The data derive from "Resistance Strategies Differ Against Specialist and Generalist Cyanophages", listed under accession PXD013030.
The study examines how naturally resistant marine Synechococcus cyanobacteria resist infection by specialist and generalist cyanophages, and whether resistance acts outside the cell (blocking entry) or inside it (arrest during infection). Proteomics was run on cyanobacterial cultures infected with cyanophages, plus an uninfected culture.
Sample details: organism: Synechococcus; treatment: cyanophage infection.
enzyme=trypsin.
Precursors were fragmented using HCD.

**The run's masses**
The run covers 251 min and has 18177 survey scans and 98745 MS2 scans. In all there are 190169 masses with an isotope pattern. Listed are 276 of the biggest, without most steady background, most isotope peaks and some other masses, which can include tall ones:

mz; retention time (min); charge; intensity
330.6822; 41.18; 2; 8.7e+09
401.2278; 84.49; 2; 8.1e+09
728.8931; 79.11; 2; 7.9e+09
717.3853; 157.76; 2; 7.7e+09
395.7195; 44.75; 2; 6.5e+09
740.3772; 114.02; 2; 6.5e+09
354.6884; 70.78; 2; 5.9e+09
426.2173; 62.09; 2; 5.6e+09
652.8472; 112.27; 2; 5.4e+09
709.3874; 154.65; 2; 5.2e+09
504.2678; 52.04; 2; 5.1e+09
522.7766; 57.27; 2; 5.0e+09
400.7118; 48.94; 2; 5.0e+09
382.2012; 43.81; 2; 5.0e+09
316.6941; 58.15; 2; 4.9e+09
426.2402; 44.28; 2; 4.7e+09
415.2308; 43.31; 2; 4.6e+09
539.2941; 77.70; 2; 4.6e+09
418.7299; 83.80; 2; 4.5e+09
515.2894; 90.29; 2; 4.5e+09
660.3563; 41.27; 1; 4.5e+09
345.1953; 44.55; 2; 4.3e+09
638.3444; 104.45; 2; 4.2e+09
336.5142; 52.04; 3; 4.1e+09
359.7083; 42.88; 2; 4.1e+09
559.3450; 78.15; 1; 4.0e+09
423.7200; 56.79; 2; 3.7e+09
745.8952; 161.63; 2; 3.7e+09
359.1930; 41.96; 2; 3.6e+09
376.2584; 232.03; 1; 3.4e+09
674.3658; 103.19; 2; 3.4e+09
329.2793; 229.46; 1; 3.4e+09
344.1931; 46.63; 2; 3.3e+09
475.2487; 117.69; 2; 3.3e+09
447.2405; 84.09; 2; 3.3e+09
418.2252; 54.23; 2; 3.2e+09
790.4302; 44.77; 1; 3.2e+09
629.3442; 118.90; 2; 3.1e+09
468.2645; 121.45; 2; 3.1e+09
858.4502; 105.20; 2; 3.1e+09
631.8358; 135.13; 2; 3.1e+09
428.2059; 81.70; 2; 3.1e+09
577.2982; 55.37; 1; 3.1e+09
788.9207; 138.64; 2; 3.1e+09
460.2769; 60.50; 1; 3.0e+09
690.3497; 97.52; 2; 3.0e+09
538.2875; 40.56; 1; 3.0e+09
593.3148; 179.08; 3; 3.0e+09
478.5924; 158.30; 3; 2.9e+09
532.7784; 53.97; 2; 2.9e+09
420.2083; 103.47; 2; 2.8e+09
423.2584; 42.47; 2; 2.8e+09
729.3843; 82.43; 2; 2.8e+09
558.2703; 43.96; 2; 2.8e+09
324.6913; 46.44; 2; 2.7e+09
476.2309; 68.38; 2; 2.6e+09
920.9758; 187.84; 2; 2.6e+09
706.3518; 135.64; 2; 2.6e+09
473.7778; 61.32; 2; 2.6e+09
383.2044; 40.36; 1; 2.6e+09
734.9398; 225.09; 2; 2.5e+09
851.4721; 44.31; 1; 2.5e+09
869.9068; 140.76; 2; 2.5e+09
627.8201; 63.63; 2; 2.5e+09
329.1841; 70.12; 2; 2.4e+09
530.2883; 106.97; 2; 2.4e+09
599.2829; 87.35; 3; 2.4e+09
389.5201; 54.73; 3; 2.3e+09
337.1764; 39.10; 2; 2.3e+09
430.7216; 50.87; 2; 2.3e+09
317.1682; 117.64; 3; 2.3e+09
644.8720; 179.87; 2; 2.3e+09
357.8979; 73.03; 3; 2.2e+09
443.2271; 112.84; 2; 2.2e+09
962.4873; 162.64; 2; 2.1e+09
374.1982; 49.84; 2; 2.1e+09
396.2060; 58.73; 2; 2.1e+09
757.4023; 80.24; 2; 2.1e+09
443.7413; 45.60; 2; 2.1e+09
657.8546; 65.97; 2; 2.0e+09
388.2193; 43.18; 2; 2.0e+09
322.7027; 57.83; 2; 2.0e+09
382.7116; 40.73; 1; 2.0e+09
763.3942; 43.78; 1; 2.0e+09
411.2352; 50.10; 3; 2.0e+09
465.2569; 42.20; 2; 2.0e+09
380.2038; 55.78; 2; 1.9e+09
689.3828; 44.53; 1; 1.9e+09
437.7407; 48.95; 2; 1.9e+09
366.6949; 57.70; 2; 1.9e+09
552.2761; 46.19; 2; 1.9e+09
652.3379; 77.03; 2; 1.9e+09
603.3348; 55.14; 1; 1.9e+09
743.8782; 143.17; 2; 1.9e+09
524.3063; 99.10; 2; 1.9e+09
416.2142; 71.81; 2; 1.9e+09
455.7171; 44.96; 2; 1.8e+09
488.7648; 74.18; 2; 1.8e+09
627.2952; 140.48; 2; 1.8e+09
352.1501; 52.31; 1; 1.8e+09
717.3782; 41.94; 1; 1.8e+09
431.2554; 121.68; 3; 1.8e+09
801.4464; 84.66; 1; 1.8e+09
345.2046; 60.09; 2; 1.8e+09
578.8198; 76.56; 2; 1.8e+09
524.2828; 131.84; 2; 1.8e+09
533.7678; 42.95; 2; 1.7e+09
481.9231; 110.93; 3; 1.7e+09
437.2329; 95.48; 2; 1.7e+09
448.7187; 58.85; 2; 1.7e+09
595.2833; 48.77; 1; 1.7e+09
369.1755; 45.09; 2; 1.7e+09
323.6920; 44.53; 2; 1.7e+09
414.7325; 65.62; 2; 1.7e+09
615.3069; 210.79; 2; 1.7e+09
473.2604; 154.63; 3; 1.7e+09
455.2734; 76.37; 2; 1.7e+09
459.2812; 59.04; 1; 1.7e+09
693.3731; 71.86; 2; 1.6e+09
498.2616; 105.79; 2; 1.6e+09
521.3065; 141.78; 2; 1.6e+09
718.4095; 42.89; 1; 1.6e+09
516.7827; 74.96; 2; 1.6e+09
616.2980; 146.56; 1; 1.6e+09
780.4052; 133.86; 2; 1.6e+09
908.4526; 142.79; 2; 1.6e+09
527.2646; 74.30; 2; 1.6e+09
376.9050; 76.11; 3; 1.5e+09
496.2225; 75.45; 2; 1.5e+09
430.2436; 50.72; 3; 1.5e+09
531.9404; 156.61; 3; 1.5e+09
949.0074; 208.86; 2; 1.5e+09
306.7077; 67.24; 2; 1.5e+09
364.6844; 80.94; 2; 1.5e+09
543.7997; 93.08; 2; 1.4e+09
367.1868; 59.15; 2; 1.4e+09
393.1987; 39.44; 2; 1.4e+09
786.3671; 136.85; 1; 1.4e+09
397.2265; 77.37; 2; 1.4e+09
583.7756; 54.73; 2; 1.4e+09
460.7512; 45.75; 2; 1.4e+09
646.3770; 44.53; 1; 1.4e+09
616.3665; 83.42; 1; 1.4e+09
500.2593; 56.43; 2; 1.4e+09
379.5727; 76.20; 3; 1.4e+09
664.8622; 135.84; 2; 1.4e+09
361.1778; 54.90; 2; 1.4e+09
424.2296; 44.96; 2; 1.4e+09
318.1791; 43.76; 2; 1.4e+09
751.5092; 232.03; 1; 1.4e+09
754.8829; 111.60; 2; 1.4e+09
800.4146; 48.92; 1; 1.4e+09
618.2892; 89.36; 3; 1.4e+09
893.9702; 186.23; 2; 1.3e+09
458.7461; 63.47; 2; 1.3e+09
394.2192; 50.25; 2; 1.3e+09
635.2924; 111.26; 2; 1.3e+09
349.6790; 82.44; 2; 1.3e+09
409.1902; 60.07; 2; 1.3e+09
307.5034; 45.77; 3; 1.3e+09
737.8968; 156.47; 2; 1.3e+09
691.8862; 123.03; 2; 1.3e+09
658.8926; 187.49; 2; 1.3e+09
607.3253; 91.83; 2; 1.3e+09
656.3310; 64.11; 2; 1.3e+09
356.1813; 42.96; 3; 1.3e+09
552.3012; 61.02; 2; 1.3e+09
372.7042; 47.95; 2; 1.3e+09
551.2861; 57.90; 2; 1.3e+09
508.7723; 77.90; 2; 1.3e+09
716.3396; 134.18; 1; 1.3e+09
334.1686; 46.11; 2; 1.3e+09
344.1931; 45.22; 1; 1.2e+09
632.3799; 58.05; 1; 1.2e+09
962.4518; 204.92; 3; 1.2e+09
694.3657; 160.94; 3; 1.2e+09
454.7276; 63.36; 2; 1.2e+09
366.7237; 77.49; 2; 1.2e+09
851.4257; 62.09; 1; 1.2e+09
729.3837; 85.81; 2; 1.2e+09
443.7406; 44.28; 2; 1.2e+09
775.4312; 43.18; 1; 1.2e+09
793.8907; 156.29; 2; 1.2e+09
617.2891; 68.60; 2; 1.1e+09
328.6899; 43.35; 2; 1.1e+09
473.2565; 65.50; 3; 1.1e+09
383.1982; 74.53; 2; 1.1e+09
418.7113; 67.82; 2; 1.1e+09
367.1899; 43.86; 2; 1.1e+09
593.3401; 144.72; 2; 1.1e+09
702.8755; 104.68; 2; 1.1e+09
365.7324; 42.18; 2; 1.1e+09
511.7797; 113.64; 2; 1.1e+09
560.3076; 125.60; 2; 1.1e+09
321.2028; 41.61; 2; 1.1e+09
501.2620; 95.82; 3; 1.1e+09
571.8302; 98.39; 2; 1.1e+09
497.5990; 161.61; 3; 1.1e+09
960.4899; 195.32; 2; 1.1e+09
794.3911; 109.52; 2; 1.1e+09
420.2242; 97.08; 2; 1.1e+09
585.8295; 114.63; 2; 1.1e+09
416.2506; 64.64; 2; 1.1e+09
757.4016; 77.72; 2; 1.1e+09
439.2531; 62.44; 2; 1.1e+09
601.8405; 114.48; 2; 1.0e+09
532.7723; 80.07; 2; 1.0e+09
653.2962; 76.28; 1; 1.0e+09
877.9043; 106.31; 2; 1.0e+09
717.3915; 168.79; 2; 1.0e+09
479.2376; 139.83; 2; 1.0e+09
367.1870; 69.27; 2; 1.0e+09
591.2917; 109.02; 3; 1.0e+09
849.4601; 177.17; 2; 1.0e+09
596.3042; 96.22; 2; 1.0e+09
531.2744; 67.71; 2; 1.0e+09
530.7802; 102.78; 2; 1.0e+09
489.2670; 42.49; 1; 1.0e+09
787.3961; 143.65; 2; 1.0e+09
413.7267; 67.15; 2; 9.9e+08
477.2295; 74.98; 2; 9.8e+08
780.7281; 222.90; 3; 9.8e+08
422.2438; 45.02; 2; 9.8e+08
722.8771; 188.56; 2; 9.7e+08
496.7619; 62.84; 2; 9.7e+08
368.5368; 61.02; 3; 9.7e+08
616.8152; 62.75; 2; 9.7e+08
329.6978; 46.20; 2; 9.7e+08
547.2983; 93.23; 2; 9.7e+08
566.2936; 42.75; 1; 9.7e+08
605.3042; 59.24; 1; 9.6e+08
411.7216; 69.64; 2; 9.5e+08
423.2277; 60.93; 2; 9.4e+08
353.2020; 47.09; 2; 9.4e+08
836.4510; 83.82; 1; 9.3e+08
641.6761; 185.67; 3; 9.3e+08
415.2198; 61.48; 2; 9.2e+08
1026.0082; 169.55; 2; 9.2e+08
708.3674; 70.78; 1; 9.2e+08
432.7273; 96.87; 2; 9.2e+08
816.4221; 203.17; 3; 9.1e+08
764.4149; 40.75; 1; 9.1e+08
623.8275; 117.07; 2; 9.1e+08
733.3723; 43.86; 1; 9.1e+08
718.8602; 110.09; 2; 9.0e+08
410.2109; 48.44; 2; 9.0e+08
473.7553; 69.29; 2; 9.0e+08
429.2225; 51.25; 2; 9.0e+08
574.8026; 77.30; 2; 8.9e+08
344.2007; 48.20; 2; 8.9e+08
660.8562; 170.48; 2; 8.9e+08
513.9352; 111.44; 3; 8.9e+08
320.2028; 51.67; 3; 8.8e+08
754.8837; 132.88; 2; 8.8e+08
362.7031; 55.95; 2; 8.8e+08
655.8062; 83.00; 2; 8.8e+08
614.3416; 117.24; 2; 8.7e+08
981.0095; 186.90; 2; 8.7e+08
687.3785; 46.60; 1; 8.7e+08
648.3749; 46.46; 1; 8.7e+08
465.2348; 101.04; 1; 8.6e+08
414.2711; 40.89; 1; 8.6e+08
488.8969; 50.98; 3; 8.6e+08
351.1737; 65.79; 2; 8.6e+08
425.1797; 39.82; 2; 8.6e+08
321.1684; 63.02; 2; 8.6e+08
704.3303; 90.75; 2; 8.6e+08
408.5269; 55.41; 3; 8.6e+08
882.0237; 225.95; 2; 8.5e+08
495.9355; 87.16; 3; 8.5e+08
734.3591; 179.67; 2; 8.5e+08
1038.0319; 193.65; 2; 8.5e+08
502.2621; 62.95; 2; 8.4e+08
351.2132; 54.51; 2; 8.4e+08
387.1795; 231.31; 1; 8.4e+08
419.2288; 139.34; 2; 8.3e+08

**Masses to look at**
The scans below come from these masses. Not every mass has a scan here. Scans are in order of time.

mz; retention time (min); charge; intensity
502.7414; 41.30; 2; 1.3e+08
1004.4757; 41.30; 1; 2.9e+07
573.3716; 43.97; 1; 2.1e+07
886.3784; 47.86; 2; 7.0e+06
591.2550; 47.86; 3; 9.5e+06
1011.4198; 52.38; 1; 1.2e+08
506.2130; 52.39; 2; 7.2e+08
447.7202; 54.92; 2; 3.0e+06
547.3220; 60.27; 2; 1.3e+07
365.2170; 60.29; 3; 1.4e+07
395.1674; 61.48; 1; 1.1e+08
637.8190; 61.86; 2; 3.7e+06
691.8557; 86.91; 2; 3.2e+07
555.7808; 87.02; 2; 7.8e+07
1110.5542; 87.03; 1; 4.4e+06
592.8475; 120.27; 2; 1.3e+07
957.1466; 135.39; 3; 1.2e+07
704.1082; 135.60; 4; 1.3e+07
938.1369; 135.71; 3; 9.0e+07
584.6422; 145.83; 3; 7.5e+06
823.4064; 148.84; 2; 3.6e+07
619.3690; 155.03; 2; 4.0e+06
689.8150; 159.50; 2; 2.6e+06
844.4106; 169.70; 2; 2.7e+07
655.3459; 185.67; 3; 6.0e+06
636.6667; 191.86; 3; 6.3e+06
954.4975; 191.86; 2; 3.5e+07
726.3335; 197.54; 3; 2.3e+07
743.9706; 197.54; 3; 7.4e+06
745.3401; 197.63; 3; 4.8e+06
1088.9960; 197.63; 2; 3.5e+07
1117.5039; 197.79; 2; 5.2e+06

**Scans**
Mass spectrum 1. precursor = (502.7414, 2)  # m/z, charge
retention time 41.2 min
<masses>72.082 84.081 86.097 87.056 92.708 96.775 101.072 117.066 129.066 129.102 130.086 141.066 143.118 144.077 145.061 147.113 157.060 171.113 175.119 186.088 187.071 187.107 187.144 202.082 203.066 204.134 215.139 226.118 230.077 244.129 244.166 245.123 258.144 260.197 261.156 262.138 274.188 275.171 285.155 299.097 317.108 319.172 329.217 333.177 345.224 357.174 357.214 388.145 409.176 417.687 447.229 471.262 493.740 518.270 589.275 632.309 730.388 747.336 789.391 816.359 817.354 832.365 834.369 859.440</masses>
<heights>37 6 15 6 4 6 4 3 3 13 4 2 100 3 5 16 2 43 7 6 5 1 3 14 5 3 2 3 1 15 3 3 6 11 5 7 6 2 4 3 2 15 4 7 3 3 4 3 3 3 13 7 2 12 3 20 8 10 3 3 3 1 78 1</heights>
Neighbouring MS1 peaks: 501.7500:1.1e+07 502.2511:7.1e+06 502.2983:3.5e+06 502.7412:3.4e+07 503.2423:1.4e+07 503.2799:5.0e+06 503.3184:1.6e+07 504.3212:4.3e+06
Ranked matches:
- AVSDNAQGSR | 0.99
What each peak is: imm. V 72.08, imm. N 87.06, imm. Q 101.07, internal GS-CO 117.07, a2 143.12, internal GS 145.06, b2 171.11, y1 175.12, internal NA 186.09, internal VS 187.11, internal DN-CO 202.08, internal SD 203.07, internal DN 230.08, y2-NH3 245.12, b3 258.14, internal SDN-H2O 299.10, internal SDN 317.11, y3 319.17, internal SDNA 388.15, y8-NH3++ 409.18, y8++ 417.69, y4 447.23, prec-H2O++ 493.74, y5 518.27, y6 632.31, y7 747.34, y8-H2O 816.36, y8 834.37

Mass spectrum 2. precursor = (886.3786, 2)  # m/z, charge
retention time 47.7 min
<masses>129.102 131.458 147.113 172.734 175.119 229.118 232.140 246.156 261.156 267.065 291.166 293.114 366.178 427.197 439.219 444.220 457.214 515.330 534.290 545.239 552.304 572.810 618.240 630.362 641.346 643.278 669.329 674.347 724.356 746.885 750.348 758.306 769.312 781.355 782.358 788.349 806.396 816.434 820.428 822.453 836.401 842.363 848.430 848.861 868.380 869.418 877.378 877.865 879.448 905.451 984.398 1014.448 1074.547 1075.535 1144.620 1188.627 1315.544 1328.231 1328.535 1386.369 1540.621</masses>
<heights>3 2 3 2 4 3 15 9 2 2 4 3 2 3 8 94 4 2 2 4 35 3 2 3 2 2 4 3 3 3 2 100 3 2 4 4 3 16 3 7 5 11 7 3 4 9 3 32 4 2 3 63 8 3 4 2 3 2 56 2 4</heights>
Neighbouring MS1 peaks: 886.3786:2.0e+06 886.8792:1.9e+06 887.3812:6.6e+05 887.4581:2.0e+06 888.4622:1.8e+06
Ranked matches:
- NRGEGEDPEQTDPDRG | 0.90
What each peak is: y2 232.14, y4-NH3 427.20, y4 444.22, b4 457.21, b6 643.28, b7 758.31, y7 788.35, b15++ 848.86, prec-H2O++ 877.38, prec-NH3++ 877.87, b9 984.40, y9 1014.45, y12 1315.54, b12 1328.54, b14 1540.62

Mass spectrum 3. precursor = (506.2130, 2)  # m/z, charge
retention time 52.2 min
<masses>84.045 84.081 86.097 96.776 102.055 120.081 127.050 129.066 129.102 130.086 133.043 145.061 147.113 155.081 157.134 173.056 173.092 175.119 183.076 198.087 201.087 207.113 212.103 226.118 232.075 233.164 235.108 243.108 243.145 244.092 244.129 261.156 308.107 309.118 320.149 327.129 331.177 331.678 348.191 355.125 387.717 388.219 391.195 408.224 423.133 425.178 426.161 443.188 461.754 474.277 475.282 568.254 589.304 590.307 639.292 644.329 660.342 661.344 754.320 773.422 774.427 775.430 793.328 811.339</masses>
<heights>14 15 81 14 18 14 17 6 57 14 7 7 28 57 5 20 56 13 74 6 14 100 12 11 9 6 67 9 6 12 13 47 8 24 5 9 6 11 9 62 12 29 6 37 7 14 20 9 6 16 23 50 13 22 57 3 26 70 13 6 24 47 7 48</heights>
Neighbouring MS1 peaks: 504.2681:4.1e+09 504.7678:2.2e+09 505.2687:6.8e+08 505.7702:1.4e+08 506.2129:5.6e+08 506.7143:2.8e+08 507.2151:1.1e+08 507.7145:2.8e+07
Ranked matches:
- EAGDAC[Carbamidomethyl]FNK | 0.99
What each peak is: imm. E-H2O 84.05, imm. K-NH3 84.08, a1 102.06, imm. F 120.08, y1-H2O 129.10, y1-NH3 130.09, imm. C(cam) 133.04, y1 147.11, a2 173.09, b2-H2O 183.08, b2 201.09, y2-H2O 243.15, internal AGD 244.09, y2-NH3 244.13, y2 261.16, y5++ 320.15, b4-H2O 355.13, y3-NH3 391.20, y3 408.22, b5-H2O 426.16, y4 568.25, y5 639.29, y6 754.32, y7-H2O 793.33, y7 811.34

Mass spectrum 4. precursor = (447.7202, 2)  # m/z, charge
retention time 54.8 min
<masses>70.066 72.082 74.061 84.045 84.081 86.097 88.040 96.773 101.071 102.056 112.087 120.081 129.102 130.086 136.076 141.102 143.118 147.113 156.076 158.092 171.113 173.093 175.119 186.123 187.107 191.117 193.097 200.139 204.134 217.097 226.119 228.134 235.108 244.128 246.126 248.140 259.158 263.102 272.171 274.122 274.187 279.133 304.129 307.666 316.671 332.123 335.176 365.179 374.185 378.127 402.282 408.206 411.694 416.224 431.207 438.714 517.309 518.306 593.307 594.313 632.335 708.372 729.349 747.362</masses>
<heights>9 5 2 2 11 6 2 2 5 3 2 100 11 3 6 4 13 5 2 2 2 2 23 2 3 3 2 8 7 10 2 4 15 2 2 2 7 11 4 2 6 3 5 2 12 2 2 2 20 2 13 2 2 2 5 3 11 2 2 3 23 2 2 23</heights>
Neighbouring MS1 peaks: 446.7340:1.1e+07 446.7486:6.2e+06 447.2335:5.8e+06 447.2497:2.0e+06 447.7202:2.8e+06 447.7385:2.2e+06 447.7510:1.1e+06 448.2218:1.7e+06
Ranked matches:
- FDDDKVR | 0.99
What each peak is: imm. V 72.08, imm. K-NH3 84.08, imm. D 88.04, imm. R-NH3 112.09, imm. F 120.08, y1-NH3 158.09, y1 175.12, a2 235.11, internal DK 244.13, y4++ 259.16, b2 263.10, y2 274.19, y5-H2O++ 307.67, y5++ 316.67, y6-H2O++ 365.18, y6++ 374.19, b3 378.13, y3 402.28, prec-H2O++ 438.71, y4 517.31, y5 632.34, y6-H2O 729.35, y6 747.36

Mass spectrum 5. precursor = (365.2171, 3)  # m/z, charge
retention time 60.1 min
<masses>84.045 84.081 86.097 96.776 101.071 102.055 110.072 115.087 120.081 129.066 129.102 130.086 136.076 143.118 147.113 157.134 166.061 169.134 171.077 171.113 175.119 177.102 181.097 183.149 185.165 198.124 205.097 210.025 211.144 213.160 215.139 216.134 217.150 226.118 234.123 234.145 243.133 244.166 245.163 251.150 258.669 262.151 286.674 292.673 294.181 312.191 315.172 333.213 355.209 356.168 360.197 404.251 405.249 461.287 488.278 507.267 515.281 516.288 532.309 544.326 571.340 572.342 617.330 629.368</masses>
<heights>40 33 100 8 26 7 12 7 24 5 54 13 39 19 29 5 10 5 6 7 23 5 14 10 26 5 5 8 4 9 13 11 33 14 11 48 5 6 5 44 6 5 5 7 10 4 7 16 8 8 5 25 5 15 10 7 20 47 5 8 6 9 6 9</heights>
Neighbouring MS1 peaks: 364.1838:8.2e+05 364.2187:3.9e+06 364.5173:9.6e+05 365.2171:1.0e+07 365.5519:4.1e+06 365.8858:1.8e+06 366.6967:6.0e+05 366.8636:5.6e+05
Ranked matches:
- LHPITQAVSK | 0.99
What each peak is: imm. Q-NH3 84.05, imm. K-NH3 84.08, imm. L/I 86.10, imm. Q 101.07, imm. H 110.07, y1-H2O 129.10, y1-NH3 130.09, y1 147.11, y2-H2O 216.13, y2 234.15, b2 251.15, internal PIT-H2O 294.18, internal PIT 312.19, y3 333.21, y4 404.25, b4 461.29, y5-NH3 515.28, y5 532.31, b5-H2O 544.33

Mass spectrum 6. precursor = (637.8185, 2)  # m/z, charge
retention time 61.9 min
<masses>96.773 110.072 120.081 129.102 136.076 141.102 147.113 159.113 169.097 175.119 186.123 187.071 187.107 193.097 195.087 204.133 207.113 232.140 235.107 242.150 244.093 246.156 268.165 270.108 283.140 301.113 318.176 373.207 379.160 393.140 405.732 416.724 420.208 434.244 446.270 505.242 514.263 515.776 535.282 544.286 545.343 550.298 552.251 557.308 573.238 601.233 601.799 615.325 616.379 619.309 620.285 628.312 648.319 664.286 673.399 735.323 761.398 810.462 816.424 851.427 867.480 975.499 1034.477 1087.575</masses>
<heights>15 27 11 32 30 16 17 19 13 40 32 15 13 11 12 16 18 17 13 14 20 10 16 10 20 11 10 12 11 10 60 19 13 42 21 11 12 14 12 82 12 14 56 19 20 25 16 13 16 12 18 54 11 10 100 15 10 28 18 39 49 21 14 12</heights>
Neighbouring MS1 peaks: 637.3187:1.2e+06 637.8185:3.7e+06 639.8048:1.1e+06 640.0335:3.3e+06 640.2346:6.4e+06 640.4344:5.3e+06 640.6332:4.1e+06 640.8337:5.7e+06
Ranked matches:
- ADGYGHGAVTVAR at M+1 | 0.99
What each peak is: imm. H 110.07, imm. Y 136.08, y1 175.12, b2 187.07, internal GH 195.09, b3 244.09, y2 246.16, internal DGYG 393.14, y8++ 405.73, y9++ 434.24, y4 446.27, y10++ 515.78, y11-H2O++ 535.28, y11++ 544.29, y5 545.34, a6 573.24, b6 601.23, y12++ 601.80, y6 616.38, prec-H2O++ 628.31, y7 673.40, y8 810.46, y9 867.48, y11 1087.58

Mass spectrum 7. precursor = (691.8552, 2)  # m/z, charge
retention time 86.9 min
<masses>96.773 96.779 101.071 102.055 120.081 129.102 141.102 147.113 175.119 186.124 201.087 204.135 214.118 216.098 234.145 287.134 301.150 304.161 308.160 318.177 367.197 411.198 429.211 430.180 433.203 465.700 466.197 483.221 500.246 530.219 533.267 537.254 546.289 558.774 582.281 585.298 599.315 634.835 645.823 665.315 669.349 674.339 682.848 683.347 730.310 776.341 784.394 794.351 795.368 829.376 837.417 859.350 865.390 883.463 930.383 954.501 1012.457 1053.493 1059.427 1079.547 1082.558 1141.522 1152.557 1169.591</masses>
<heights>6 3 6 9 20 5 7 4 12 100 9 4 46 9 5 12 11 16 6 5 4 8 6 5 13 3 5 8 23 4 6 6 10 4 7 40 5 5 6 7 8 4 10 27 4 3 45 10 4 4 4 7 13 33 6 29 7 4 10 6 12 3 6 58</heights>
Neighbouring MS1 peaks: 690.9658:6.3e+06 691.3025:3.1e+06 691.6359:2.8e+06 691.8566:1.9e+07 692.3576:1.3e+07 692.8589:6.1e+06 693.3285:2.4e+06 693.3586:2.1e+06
Ranked matches:
- [Carbamidomethyl]-GVSQAVTHIEER | 0.80
What each peak is: imm. Q 101.07, imm. E 102.06, y1 175.12, a2 186.12, b2 214.12, internal SQ 216.10, y2-NH3 287.13, b3 301.15, y2 304.16, b4-H2O 411.20, b4 429.21, y3 433.20, b5-NH3 483.22, b5 500.25, y9-NH3++ 533.27, y4 546.29, y10++ 585.30, b6 599.32, y11++ 634.84, prec-H2O++ 682.85, y5 683.35, y6 784.39, b8 837.42, y7 883.46, y8 954.50, b10 1079.55, y9 1082.56, y10-NH3 1152.56, y10 1169.59

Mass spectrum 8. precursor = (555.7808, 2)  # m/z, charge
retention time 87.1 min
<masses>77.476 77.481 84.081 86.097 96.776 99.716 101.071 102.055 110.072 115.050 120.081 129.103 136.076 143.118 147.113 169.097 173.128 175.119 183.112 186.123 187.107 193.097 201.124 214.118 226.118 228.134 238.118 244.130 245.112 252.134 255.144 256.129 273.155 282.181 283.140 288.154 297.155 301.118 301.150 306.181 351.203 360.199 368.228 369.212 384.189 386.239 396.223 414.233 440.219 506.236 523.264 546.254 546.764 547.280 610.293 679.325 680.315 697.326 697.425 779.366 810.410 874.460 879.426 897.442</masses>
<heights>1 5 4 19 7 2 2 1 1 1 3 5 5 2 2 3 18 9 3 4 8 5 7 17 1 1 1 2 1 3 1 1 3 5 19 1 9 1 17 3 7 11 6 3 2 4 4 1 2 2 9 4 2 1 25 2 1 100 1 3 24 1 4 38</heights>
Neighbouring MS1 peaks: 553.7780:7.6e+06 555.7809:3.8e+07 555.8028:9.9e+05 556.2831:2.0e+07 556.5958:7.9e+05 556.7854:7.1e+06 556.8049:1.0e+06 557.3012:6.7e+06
Ranked matches:
- GGVSISSYGQR | 0.99
What each peak is: imm. L/I 86.10, imm. Q 101.07, b2 115.05, imm. Y 136.08, internal VS-H2O 169.10, internal SI-CO 173.13, y1 175.12, internal SI-H2O 183.11, a3 186.12, internal VS 187.11, internal SI 201.12, b3 214.12, internal GVS-H2O 226.12, internal GVS 244.13, a4 273.16, b4-H2O 283.14, internal SIS 288.15, b4 301.15, y3 360.20, a5 386.24, b5-H2O 396.22, b5 414.23, y8-H2O++ 440.22, y4-NH3 506.24, y4 523.26, y5 610.29, y6 697.33, y7 810.41, y8-H2O 879.43, y8 897.44

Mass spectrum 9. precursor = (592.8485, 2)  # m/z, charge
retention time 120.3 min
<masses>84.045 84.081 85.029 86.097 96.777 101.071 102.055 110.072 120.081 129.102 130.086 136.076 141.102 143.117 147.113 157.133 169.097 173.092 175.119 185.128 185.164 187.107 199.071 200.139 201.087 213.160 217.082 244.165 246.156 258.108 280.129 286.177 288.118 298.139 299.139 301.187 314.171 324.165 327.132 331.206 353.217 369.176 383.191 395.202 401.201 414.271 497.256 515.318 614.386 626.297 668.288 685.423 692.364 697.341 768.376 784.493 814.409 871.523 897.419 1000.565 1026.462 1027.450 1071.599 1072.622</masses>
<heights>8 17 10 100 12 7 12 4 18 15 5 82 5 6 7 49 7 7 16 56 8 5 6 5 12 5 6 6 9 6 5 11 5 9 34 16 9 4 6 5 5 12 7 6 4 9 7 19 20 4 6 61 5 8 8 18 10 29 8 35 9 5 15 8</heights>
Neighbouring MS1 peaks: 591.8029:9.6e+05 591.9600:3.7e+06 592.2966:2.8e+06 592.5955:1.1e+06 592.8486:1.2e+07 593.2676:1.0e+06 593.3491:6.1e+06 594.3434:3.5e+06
Ranked matches:
- LAESVAVTLGPK | 0.99
What each peak is: imm. E-H2O 84.05, imm. K-NH3 84.08, imm. L/I 86.10, imm. E 102.06, y1-H2O 129.10, y1-NH3 130.09, y1 147.11, a2 157.13, internal SV-H2O 169.10, internal AE-CO 173.09, b2 185.13, internal SV 187.11, internal ES-H2O 199.07, internal AE 201.09, internal ES 217.08, y2 244.17, a3 286.18, internal AES 288.12, y3 301.19, b3 314.17, b4-H2O 383.19, b4 401.20, y4 414.27, y5 515.32, y6 614.39, y7 685.42, y8 784.49, y9 871.52, y10 1000.57, y11 1071.60

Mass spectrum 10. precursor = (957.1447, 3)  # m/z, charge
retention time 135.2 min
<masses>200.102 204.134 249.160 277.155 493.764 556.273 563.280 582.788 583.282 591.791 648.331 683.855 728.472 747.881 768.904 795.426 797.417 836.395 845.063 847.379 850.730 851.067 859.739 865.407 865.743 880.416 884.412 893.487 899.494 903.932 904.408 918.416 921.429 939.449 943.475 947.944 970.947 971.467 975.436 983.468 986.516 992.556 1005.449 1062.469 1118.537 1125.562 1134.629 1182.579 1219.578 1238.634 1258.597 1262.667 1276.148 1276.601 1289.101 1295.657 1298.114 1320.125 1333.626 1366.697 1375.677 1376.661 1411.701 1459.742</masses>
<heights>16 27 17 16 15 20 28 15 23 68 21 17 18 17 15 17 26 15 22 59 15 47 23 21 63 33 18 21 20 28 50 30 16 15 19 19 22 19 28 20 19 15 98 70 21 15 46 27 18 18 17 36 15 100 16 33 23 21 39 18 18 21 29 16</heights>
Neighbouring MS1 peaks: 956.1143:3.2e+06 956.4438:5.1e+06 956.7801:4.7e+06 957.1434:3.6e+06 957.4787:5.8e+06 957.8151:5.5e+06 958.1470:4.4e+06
Ranked matches:
- E[Carbamidomethyl]QAKPIADSNAIAQVGTISAGNDEEVGK | 0.15
- EQAK[Carbamidomethyl]PIADSNAIAQVGTISAGNDEEVGK | 0.15
Positional isomers that this scan does not fully resolve.
What each peak is (best match): internal QA 200.10, y2 204.13, b10++ 556.27, b11-H2O++ 582.79, b11-NH3++ 583.28, b11++ 591.79, b12++ 648.33, b13++ 683.86, b14++ 747.88, b15++ 797.42, y8 847.38, y9 918.42, y10 1005.45, y11 1118.54, b11 1182.58, y12 1219.58, y13-H2O 1258.60, y13 1276.60, b12 1295.66, b13 1366.70, y14 1375.68

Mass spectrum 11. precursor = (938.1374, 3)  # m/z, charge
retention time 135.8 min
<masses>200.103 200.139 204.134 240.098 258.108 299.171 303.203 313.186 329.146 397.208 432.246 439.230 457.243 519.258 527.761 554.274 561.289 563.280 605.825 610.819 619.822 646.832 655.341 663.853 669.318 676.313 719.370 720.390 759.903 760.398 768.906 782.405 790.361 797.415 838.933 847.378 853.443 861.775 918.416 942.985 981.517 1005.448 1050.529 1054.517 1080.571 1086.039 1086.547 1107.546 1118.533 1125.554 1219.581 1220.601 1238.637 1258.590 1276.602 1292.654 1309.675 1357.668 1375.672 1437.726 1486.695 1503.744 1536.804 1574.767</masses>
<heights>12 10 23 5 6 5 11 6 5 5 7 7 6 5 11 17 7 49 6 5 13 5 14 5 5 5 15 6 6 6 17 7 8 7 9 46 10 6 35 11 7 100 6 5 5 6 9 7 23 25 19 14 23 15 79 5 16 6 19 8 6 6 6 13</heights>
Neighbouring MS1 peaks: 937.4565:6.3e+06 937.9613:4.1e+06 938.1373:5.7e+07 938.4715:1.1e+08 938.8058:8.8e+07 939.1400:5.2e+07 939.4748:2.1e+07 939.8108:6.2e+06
Ranked matches:
- EQAKPIADSNAIAQVGTISAGNDEEVGK | 0.99
What each peak is: internal QA 200.10, internal AK 200.14, y2 204.13, b2-H2O 240.10, b2 258.11, internal NAI 299.17, y3 303.20, internal IAQ 313.19, b3 329.15, internal PIAD 397.21, y4 432.25, b4-H2O 439.23, b4 457.24, b10++ 527.76, b11-H2O++ 554.27, y5 561.29, b11++ 563.28, b12-H2O++ 610.82, b12++ 619.82, b13-NH3++ 646.83, b13++ 655.34, y6 676.31, b14++ 719.37, b15-H2O++ 759.90, b15-NH3++ 760.40, b15++ 768.91, y7 790.36, b16++ 797.42, b17-H2O++ 838.93, y8 847.38, b8 853.44, y9 918.42, y10 1005.45, b10 1054.52, b11-H2O 1107.55, y11 1118.53, b11 1125.55, y12 1219.58, b12 1238.64, y13-H2O 1258.59, y13 1276.60, b13-NH3 1292.65, b13 1309.68, y14-H2O 1357.67, y14 1375.67, b14 1437.73, y15-NH3 1486.70, b15 1536.80, y16 1574.77

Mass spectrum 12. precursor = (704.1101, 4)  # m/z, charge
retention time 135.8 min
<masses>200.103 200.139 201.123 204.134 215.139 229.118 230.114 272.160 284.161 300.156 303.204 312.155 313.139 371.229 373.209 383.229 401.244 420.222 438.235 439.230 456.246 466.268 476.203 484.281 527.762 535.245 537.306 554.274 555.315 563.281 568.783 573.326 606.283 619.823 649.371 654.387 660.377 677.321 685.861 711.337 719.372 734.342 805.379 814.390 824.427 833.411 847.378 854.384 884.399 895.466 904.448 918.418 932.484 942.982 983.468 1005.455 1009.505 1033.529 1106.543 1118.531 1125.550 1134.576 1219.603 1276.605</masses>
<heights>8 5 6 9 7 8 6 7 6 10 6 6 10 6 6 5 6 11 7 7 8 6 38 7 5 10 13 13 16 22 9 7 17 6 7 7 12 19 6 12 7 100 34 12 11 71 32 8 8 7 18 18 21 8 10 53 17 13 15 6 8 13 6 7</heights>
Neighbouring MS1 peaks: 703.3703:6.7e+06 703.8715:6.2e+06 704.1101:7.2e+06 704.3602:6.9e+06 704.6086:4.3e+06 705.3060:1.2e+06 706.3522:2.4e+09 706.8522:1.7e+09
Ranked matches:
- EQAKPIADSNAIAQVGTISAGNDEEVGK at M+1 | 0.90
What each peak is: y2 204.13, a2 230.11, internal GTI 272.16, internal IAD 300.16, y3 303.20, internal VGTI 371.23, internal TISA 373.21, b4-H2O 439.23, b10++ 527.76, b11-H2O++ 554.27, b11++ 563.28, b12++ 619.82, b6-H2O 649.37, b14++ 719.37, y8 847.38, y9 918.42, y10 1005.46, y11 1118.53, b11 1125.55, y13 1276.61

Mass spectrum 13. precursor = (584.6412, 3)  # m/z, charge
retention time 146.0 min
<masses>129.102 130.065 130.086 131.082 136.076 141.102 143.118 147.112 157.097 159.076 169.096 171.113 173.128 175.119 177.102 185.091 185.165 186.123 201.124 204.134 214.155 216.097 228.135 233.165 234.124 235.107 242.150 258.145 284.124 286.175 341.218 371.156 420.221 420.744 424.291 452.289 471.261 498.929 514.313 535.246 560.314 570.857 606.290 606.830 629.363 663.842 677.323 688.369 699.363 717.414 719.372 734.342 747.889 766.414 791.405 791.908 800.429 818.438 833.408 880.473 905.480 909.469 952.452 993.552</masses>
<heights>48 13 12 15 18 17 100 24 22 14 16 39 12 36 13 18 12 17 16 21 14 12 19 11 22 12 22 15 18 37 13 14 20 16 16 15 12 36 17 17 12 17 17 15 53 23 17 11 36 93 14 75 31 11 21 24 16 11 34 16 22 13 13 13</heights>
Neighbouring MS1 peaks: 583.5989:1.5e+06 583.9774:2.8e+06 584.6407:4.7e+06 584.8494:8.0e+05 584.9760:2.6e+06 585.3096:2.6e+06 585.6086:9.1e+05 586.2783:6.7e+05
Ranked matches:
- GISPADFALNHPAGSLGK | 0.99
What each peak is: y1-H2O 129.10, y1-NH3 130.09, a2 143.12, y1 147.11, b2 171.11, y2-H2O 186.12, y2 204.13, internal AGS 216.10, b3 258.15, internal PAD 284.12, internal SPAD 371.16, y15+++ 498.93, y7 629.36, y13++ 663.84, y14++ 699.36, y15++ 747.89, y8 766.41, y16++ 791.41, y16++ 13C 791.91, y9 880.47, y10 993.55

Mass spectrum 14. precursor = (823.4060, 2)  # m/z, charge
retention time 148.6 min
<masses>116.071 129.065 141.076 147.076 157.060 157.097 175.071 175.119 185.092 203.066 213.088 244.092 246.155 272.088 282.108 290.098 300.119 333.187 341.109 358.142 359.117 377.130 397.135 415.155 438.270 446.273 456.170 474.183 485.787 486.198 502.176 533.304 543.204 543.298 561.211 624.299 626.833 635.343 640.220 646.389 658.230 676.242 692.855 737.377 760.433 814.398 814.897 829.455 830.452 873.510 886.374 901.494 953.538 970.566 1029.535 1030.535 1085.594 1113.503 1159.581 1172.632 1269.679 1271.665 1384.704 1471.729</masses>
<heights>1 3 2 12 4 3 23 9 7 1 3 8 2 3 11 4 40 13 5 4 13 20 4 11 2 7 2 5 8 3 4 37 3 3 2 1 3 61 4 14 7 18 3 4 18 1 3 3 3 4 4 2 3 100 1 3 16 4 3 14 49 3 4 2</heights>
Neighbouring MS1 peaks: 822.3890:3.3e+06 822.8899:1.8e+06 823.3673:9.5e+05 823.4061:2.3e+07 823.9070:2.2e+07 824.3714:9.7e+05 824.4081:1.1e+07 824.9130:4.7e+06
Ranked matches:
- SSSDPSDPLNISLSAR | 0.99
What each peak is: a2 147.08, b2-H2O 157.06, internal PS-CO 157.10, b2 175.07, y1 175.12, internal PS 185.09, internal SD 203.07, internal DP 213.09, b3-H2O 244.09, y2 246.16, internal SSD-H2O 272.09, internal SDP-H2O 282.11, internal SSD 290.10, internal SDP 300.12, y3 333.19, b4-H2O 359.12, b4 377.13, internal PLNI 438.27, y4 446.27, b5-H2O 456.17, b5 474.18, y9++ 485.79, y5 533.30, b6-H2O 543.20, y10++ 543.30, b6 561.21, internal PSDPLN 624.30, y12-NH3++ 626.83, y12++ 635.34, y6 646.39, b7-H2O 658.23, b7 676.24, y13++ 692.86, y7 760.43, prec-H2O++ 814.40, prec-NH3++ 814.90, y8 873.51, b9 886.37, y9-NH3 953.54, y9 970.57, y10 1085.59, b11 1113.50, y11 1172.63, y12 1269.68, y13 1384.70, y14 1471.73

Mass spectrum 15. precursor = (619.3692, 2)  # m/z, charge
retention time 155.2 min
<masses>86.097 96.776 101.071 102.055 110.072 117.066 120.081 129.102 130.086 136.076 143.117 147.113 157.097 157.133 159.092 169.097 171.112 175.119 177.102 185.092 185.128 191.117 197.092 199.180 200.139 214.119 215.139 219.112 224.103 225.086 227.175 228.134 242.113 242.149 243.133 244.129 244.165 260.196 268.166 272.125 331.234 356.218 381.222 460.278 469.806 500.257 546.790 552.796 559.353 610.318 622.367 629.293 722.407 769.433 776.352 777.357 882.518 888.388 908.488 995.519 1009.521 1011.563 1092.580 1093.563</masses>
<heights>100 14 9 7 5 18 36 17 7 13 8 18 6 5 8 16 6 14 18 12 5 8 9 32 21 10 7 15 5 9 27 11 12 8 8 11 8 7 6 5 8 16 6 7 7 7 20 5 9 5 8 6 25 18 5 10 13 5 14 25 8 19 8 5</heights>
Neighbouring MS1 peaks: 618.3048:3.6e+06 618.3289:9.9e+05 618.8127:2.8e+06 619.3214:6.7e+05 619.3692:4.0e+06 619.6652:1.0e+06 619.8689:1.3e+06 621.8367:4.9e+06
Ranked matches:
- ILELFLQHPK | 0.99
What each peak is: imm. L/I 86.10, imm. Q 101.07, imm. E 102.06, imm. H 110.07, imm. F 120.08, y1-H2O 129.10, y1-NH3 130.09, y1 147.11, a2 199.18, b2 227.18, y2 244.17, b3 356.22, y3 381.22, y5 622.37, y6 769.43, y7 882.52, y8 1011.56

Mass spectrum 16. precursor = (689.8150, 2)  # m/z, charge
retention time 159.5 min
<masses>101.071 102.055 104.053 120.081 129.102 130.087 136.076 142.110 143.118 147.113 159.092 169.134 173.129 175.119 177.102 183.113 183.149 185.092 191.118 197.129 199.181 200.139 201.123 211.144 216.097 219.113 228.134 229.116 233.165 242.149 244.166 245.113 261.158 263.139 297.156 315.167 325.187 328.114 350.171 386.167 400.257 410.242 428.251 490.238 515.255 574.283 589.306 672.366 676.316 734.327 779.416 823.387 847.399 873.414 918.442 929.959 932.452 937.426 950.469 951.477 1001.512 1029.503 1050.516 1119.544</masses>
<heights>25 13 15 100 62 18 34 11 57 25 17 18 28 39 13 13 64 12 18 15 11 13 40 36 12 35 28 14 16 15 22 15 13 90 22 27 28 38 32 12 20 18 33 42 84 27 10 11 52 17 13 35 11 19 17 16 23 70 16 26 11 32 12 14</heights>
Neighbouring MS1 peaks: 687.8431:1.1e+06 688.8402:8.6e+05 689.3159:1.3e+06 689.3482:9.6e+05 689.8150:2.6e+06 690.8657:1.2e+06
Ranked matches:
- DDPINFWGNSGR at M+1 | 0.99
What each peak is: imm. F 120.08, imm. W 159.09, y1 175.12, internal PIN 325.19, b3 328.11, y5 490.24, y10++ 574.28, y6 676.32, y7 823.39, y8 937.43, y9 1050.52

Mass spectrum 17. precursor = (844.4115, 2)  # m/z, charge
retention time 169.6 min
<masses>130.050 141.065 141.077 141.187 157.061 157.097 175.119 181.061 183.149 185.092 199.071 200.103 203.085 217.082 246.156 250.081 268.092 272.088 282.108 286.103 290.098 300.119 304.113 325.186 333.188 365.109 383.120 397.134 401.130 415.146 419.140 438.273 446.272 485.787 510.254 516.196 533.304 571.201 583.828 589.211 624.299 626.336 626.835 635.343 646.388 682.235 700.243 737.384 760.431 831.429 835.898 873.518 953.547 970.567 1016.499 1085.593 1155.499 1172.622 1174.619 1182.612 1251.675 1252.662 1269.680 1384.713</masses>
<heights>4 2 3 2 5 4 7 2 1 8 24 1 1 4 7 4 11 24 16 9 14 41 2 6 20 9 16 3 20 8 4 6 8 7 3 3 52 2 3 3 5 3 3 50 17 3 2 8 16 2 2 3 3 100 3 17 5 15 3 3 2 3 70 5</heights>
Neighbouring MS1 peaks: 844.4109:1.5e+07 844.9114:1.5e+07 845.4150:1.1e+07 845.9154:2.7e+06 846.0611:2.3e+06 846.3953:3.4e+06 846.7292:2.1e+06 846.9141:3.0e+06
Relative to scan 14, this peptide measures about 42.01 Da heavier. Shared peaks include that scan's y8, y9, y9++, y10, y11, y12, y12++ and y13. Moved by the same mass: that scan's b2 to 217.08, b4 to 419.14, b5 to 516.20.
Ranked matches:
- [Acetyl]-SSSDPSDPLNISLSAR | 0.99
What each peak is: b1 130.05, internal PS-CO 157.10, y1 175.12, internal PS 185.09, b2-H2O 199.07, b2 217.08, y2 246.16, internal SSD-H2O 272.09, internal SDP-H2O 282.11, b3-H2O 286.10, internal SSD 290.10, internal SDP 300.12, b3 304.11, internal PLN 325.19, y3 333.19, b4-H2O 401.13, internal DPSD 415.15, b4 419.14, internal PLNI 438.27, y4 446.27, y9++ 485.79, internal PSDPL 510.25, b5 516.20, y5 533.30, internal PSDPLN 624.30, y12-H2O++ 626.34, y12-NH3++ 626.84, y12++ 635.34, y6 646.39, b7-H2O 700.24, y7 760.43, prec-NH3++ 835.90, y8 873.52, y9-NH3 953.55, y9 970.57, y10 1085.59, y11 1172.62, y12-H2O 1251.68, y12-NH3 1252.66, y12 1269.68, y13 1384.71

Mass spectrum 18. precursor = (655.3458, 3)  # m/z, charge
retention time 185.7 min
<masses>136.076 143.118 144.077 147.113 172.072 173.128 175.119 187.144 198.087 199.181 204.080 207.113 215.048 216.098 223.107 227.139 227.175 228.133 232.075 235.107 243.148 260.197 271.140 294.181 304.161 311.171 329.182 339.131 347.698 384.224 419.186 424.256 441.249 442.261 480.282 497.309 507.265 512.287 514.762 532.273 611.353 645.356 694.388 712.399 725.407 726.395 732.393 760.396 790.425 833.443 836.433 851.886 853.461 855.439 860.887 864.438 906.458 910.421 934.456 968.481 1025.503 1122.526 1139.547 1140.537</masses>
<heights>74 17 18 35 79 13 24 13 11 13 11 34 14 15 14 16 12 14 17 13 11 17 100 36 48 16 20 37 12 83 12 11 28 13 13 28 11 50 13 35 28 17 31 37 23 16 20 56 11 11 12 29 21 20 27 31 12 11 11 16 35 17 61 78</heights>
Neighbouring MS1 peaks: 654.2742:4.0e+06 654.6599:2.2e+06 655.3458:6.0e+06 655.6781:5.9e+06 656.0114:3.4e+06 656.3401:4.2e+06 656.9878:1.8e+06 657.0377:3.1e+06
Ranked matches:
- [Carbamidomethyl]-GGVIINTLNGDQNVAFFK | 0.75
What each peak is: a2 144.08, y1 147.11, b2 172.07, internal NT-H2O 198.09, internal II-CO 199.18, internal NT 216.10, internal II 227.18, internal IN 228.13, a3 243.15, b3 271.14, y2 294.18, internal INT-H2O 311.17, internal INT 329.18, b4 384.22, y3 441.25, b5 497.31, y4 512.29, b6 611.35, b7-H2O 694.39, b7 712.40, y7-NH3 836.43, y7 853.46, y8 968.48, y9 1025.50, y10-NH3 1122.53, y10 1139.55

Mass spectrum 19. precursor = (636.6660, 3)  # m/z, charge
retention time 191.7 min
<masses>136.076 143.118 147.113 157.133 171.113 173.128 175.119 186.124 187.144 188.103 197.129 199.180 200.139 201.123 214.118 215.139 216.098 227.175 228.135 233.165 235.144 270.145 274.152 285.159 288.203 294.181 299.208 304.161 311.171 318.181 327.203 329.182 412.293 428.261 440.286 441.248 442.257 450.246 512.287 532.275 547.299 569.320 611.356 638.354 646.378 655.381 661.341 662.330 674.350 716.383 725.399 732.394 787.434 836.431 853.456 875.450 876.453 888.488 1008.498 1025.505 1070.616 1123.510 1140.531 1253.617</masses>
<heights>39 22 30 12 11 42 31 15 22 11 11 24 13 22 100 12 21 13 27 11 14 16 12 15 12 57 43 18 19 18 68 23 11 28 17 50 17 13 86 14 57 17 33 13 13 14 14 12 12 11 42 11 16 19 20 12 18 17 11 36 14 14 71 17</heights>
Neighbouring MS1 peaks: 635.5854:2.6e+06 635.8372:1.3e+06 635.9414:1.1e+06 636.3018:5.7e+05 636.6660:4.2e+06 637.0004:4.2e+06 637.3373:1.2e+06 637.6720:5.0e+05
Ranked matches:
- GGVIINTLN[Deamidated]GDQNVAFFK | 0.99
What each peak is: internal VA-CO 143.12, y1 147.11, internal VA 171.11, a3 186.12, internal TL-CO 187.14, internal NT-CO 188.10, internal TL-H2O 197.13, internal II-CO 199.18, internal IN-CO 200.14, b3 214.12, internal TL 215.14, internal NT 216.10, internal II 227.18, internal IN 228.14, y2 294.18, a4 299.21, internal INT-H2O 311.17, internal VAF 318.18, b4 327.20, internal INT 329.18, a5 412.29, b5 440.29, y3 441.25, y4 512.29, y5 611.36, b7-NH3 638.35, b7 655.38, y6 725.40, y7-NH3 836.43, y7 853.46, y9 1025.51, y10-NH3 1123.51, y10 1140.53, y11 1253.62

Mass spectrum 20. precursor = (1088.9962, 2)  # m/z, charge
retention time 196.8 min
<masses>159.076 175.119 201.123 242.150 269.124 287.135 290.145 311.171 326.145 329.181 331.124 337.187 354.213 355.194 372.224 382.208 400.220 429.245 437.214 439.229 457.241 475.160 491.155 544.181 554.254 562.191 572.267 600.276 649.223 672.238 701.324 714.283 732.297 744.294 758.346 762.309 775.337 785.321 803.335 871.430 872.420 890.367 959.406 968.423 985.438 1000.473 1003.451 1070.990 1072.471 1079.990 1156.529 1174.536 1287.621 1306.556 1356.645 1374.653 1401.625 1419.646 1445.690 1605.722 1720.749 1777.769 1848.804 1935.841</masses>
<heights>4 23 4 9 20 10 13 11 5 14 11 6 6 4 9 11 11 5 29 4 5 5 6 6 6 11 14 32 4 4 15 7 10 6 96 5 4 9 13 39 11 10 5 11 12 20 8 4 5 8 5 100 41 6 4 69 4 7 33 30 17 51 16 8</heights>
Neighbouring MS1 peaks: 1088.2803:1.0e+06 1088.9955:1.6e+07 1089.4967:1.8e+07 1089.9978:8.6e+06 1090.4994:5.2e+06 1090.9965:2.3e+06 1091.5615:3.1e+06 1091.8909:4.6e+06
Ranked matches:
- AGISAGDC[Carbamidomethyl]ASLSSEIGTYFDR | 0.99
What each peak is: internal SA 159.08, y1 175.12, internal IS 201.12, b3 242.15, y2 290.15, b4-H2O 311.17, b4 329.18, internal SAGD 331.12, a5 372.22, b5-H2O 382.21, b5 400.22, a6 429.25, y3 437.21, b6-H2O 439.23, b6 457.24, b7-H2O 554.25, b7 572.27, y4 600.28, y5 701.32, b8-H2O 714.28, b8 732.30, y6 758.35, a9 775.34, b9-H2O 785.32, b9 803.34, y7 871.43, b10 890.37, y18++ 968.42, b11-H2O 985.44, y8 1000.47, b11 1003.45, b12-H2O 1072.47, prec-H2O++ 1079.99, y10-H2O 1156.53, y10 1174.54, y11 1287.62, b14 1306.56, y12-H2O 1356.65, y12 1374.65, b15-H2O 1401.63, b15 1419.65, y13 1445.69, y14 1605.72, y15 1720.75, y16 1777.77, y17 1848.80, y18 1935.84

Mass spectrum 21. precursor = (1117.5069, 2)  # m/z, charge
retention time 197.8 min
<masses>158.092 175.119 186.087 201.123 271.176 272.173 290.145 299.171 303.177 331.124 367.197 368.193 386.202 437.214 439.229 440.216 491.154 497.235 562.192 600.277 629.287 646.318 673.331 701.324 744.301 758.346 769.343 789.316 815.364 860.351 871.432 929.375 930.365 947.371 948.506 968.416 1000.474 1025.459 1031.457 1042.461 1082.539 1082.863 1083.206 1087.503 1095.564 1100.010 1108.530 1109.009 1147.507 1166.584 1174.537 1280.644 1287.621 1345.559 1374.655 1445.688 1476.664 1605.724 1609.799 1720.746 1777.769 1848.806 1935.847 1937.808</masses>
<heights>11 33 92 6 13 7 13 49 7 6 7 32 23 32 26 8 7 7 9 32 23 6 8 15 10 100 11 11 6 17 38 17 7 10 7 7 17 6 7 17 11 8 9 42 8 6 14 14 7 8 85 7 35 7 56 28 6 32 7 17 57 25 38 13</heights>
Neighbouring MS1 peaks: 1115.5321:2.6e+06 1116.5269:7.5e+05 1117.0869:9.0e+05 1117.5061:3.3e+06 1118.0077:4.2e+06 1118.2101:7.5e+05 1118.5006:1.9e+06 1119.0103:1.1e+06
Compared with scan 20, the neutral mass is about 57.02 Da heavier. Shared peaks include scan 20's y12, y13, y14, y15, y16, y17, y18 and y18++. Moved by the same mass: that scan's b3 to 299.17, b4 to 386.20, b7 to 629.29, b8 to 789.32, b9 to 860.35.
Ranked matches:
- [Carbamidomethyl]-AGISAGDC[Carbamidomethyl]ASLSSEIGTYFDR | 0.60
What each peak is: a2 158.09, y1 175.12, b2 186.09, internal IS 201.12, a3 271.18, y2 290.15, b3 299.17, internal SAGD 331.12, b4-H2O 368.19, b4 386.20, y3 437.21, b5-H2O 439.23, y4 600.28, b7 629.29, y5 701.32, y6 758.35, b8 789.32, b9 860.35, y7 871.43, b10-H2O 929.38, y18++ 968.42, y8 1000.47, b11-H2O 1042.46, y9 1087.50, b12 1147.51, y10 1174.54, y11 1287.62, b14-H2O 1345.56, y12 1374.66, y13 1445.69, b15 1476.66, y14 1605.72, y15 1720.75, y16 1777.77, y17 1848.81, y18 1935.85

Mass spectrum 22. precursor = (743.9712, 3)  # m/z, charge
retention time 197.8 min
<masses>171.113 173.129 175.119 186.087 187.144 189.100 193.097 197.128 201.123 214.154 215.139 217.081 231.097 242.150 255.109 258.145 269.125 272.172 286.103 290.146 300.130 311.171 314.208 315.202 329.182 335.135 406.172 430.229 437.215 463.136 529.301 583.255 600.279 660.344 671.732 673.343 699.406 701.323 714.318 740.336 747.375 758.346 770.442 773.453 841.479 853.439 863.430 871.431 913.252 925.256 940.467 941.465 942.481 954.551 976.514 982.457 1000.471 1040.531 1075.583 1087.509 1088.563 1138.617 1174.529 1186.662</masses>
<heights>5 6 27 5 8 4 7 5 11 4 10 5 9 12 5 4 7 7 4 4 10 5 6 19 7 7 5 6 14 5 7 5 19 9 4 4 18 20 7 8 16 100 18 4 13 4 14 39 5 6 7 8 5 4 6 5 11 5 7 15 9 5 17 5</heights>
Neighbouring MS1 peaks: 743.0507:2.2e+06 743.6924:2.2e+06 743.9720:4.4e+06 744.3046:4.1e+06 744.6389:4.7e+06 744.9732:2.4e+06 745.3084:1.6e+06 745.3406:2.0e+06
Compared with scan 20, the neutral mass is about 52.91 Da heavier. Shared peaks include scan 20's y2, y3, y4, y5, y6, y7, y8 and y10.
Ranked matches:
- AGISAGDC[Carbamidomethyl]ASLSSEIGTYFDR with an iron(III) ion in place of three protons (+52.911 Da) (unlocalised) | 0.90
What each peak is: internal GI 171.11, internal IS-CO 173.13, y1 175.12, internal IS 201.12, a3 214.15, internal SE 217.08, b3 242.15, internal GIS 258.15, y2 290.15, b4-H2O 311.17, b4 329.18, y3 437.22, y4-NH3 583.26, y4 600.28, y5 701.32, y6-H2O 740.34, y6 758.35, y7 871.43, y8-H2O 982.46, y8 1000.47, y9 1087.51, y10 1174.53

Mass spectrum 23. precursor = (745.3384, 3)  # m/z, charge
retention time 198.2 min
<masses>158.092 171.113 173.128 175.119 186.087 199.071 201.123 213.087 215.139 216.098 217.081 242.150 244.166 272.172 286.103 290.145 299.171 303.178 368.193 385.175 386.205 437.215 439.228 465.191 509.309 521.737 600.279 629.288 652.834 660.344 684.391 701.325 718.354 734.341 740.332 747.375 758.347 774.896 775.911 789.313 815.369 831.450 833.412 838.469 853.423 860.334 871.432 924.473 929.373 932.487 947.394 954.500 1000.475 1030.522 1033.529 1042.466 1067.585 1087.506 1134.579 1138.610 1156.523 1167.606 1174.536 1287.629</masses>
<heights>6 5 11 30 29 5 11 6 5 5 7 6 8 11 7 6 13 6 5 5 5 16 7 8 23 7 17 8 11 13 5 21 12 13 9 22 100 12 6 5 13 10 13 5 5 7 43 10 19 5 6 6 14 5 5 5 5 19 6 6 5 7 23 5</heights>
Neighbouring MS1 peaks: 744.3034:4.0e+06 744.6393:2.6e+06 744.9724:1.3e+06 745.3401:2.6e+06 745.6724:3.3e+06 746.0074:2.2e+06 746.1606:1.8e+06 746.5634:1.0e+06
Against scan 20, the neutral mass is about 57.02 Da heavier. The peaks in common include scan 20's y3, y4, y5, y6, y7, y8, y10 and y11. Moved by the same mass: that scan's b3 to 299.17, b4 to 386.21, b7 to 629.29, b8 to 789.31, b10 to 947.39.
Ranked matches:
- [Carbamidomethyl]-AGISAGDC[Carbamidomethyl]ASLSSEIGTYFDR | 0.70
What each peak is: a2 158.09, internal GI 171.11, internal IS-CO 173.13, y1 175.12, b2 186.09, internal SE-H2O 199.07, internal IS 201.12, internal SAG 216.10, internal SE 217.08, y2 290.15, b3 299.17, b4-H2O 368.19, b4 386.21, y3 437.22, b5-H2O 439.23, y4 600.28, b7 629.29, y5 701.33, y6-H2O 740.33, y6 758.35, b8 789.31, y7-H2O 853.42, y7 871.43, b10-H2O 929.37, b10 947.39, y8 1000.48, b11-H2O 1042.47, y9 1087.51, y10-H2O 1156.52, y10 1174.54, y11 1287.63

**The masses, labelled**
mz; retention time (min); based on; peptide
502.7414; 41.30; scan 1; AVSDNAQGSR
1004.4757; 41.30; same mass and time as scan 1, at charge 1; AVSDNAQGSR
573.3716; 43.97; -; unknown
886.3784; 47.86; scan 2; NRGEGEDPEQTDPDRG
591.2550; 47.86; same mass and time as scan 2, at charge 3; NRGEGEDPEQTDPDRG
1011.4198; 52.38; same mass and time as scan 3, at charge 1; EAGDAC[Carbamidomethyl]FNK
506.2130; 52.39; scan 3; EAGDAC[Carbamidomethyl]FNK
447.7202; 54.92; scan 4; FDDDKVR
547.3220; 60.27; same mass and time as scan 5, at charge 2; LHPITQAVSK
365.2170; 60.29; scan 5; LHPITQAVSK
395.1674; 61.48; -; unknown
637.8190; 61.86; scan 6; ADGYGHGAVTVAR at M+1
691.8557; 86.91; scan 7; [Carbamidomethyl]-GVSQAVTHIEER (uncertain)
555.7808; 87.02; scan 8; GGVSISSYGQR
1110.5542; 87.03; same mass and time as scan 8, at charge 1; GGVSISSYGQR
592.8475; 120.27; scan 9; LAESVAVTLGPK
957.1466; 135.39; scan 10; E[Carbamidomethyl]QAKPIADSNAIAQVGTISAGNDEEVGK (only a guess)
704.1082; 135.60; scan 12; EQAKPIADSNAIAQVGTISAGNDEEVGK at M+1
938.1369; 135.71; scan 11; EQAKPIADSNAIAQVGTISAGNDEEVGK
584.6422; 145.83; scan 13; GISPADFALNHPAGSLGK
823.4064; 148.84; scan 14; SSSDPSDPLNISLSAR
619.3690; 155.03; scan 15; ILELFLQHPK
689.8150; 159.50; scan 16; DDPINFWGNSGR at M+1
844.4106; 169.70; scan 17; [Acetyl]-SSSDPSDPLNISLSAR
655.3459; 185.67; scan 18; [Carbamidomethyl]-GGVIINTLNGDQNVAFFK (uncertain)
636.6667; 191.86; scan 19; GGVIINTLN[Deamidated]GDQNVAFFK
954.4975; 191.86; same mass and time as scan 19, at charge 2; GGVIINTLN[Deamidated]GDQNVAFFK
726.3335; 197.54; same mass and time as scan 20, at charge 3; AGISAGDC[Carbamidomethyl]ASLSSEIGTYFDR
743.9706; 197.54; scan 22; AGISAGDC[Carbamidomethyl]ASLSSEIGTYFDR plus an iron(III) ion in place of three protons (+52.911 Da), site not determined
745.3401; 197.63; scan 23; [Carbamidomethyl]-AGISAGDC[Carbamidomethyl]ASLSSEIGTYFDR (uncertain)
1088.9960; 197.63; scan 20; AGISAGDC[Carbamidomethyl]ASLSSEIGTYFDR
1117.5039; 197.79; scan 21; [Carbamidomethyl]-AGISAGDC[Carbamidomethyl]ASLSSEIGTYFDR (uncertain)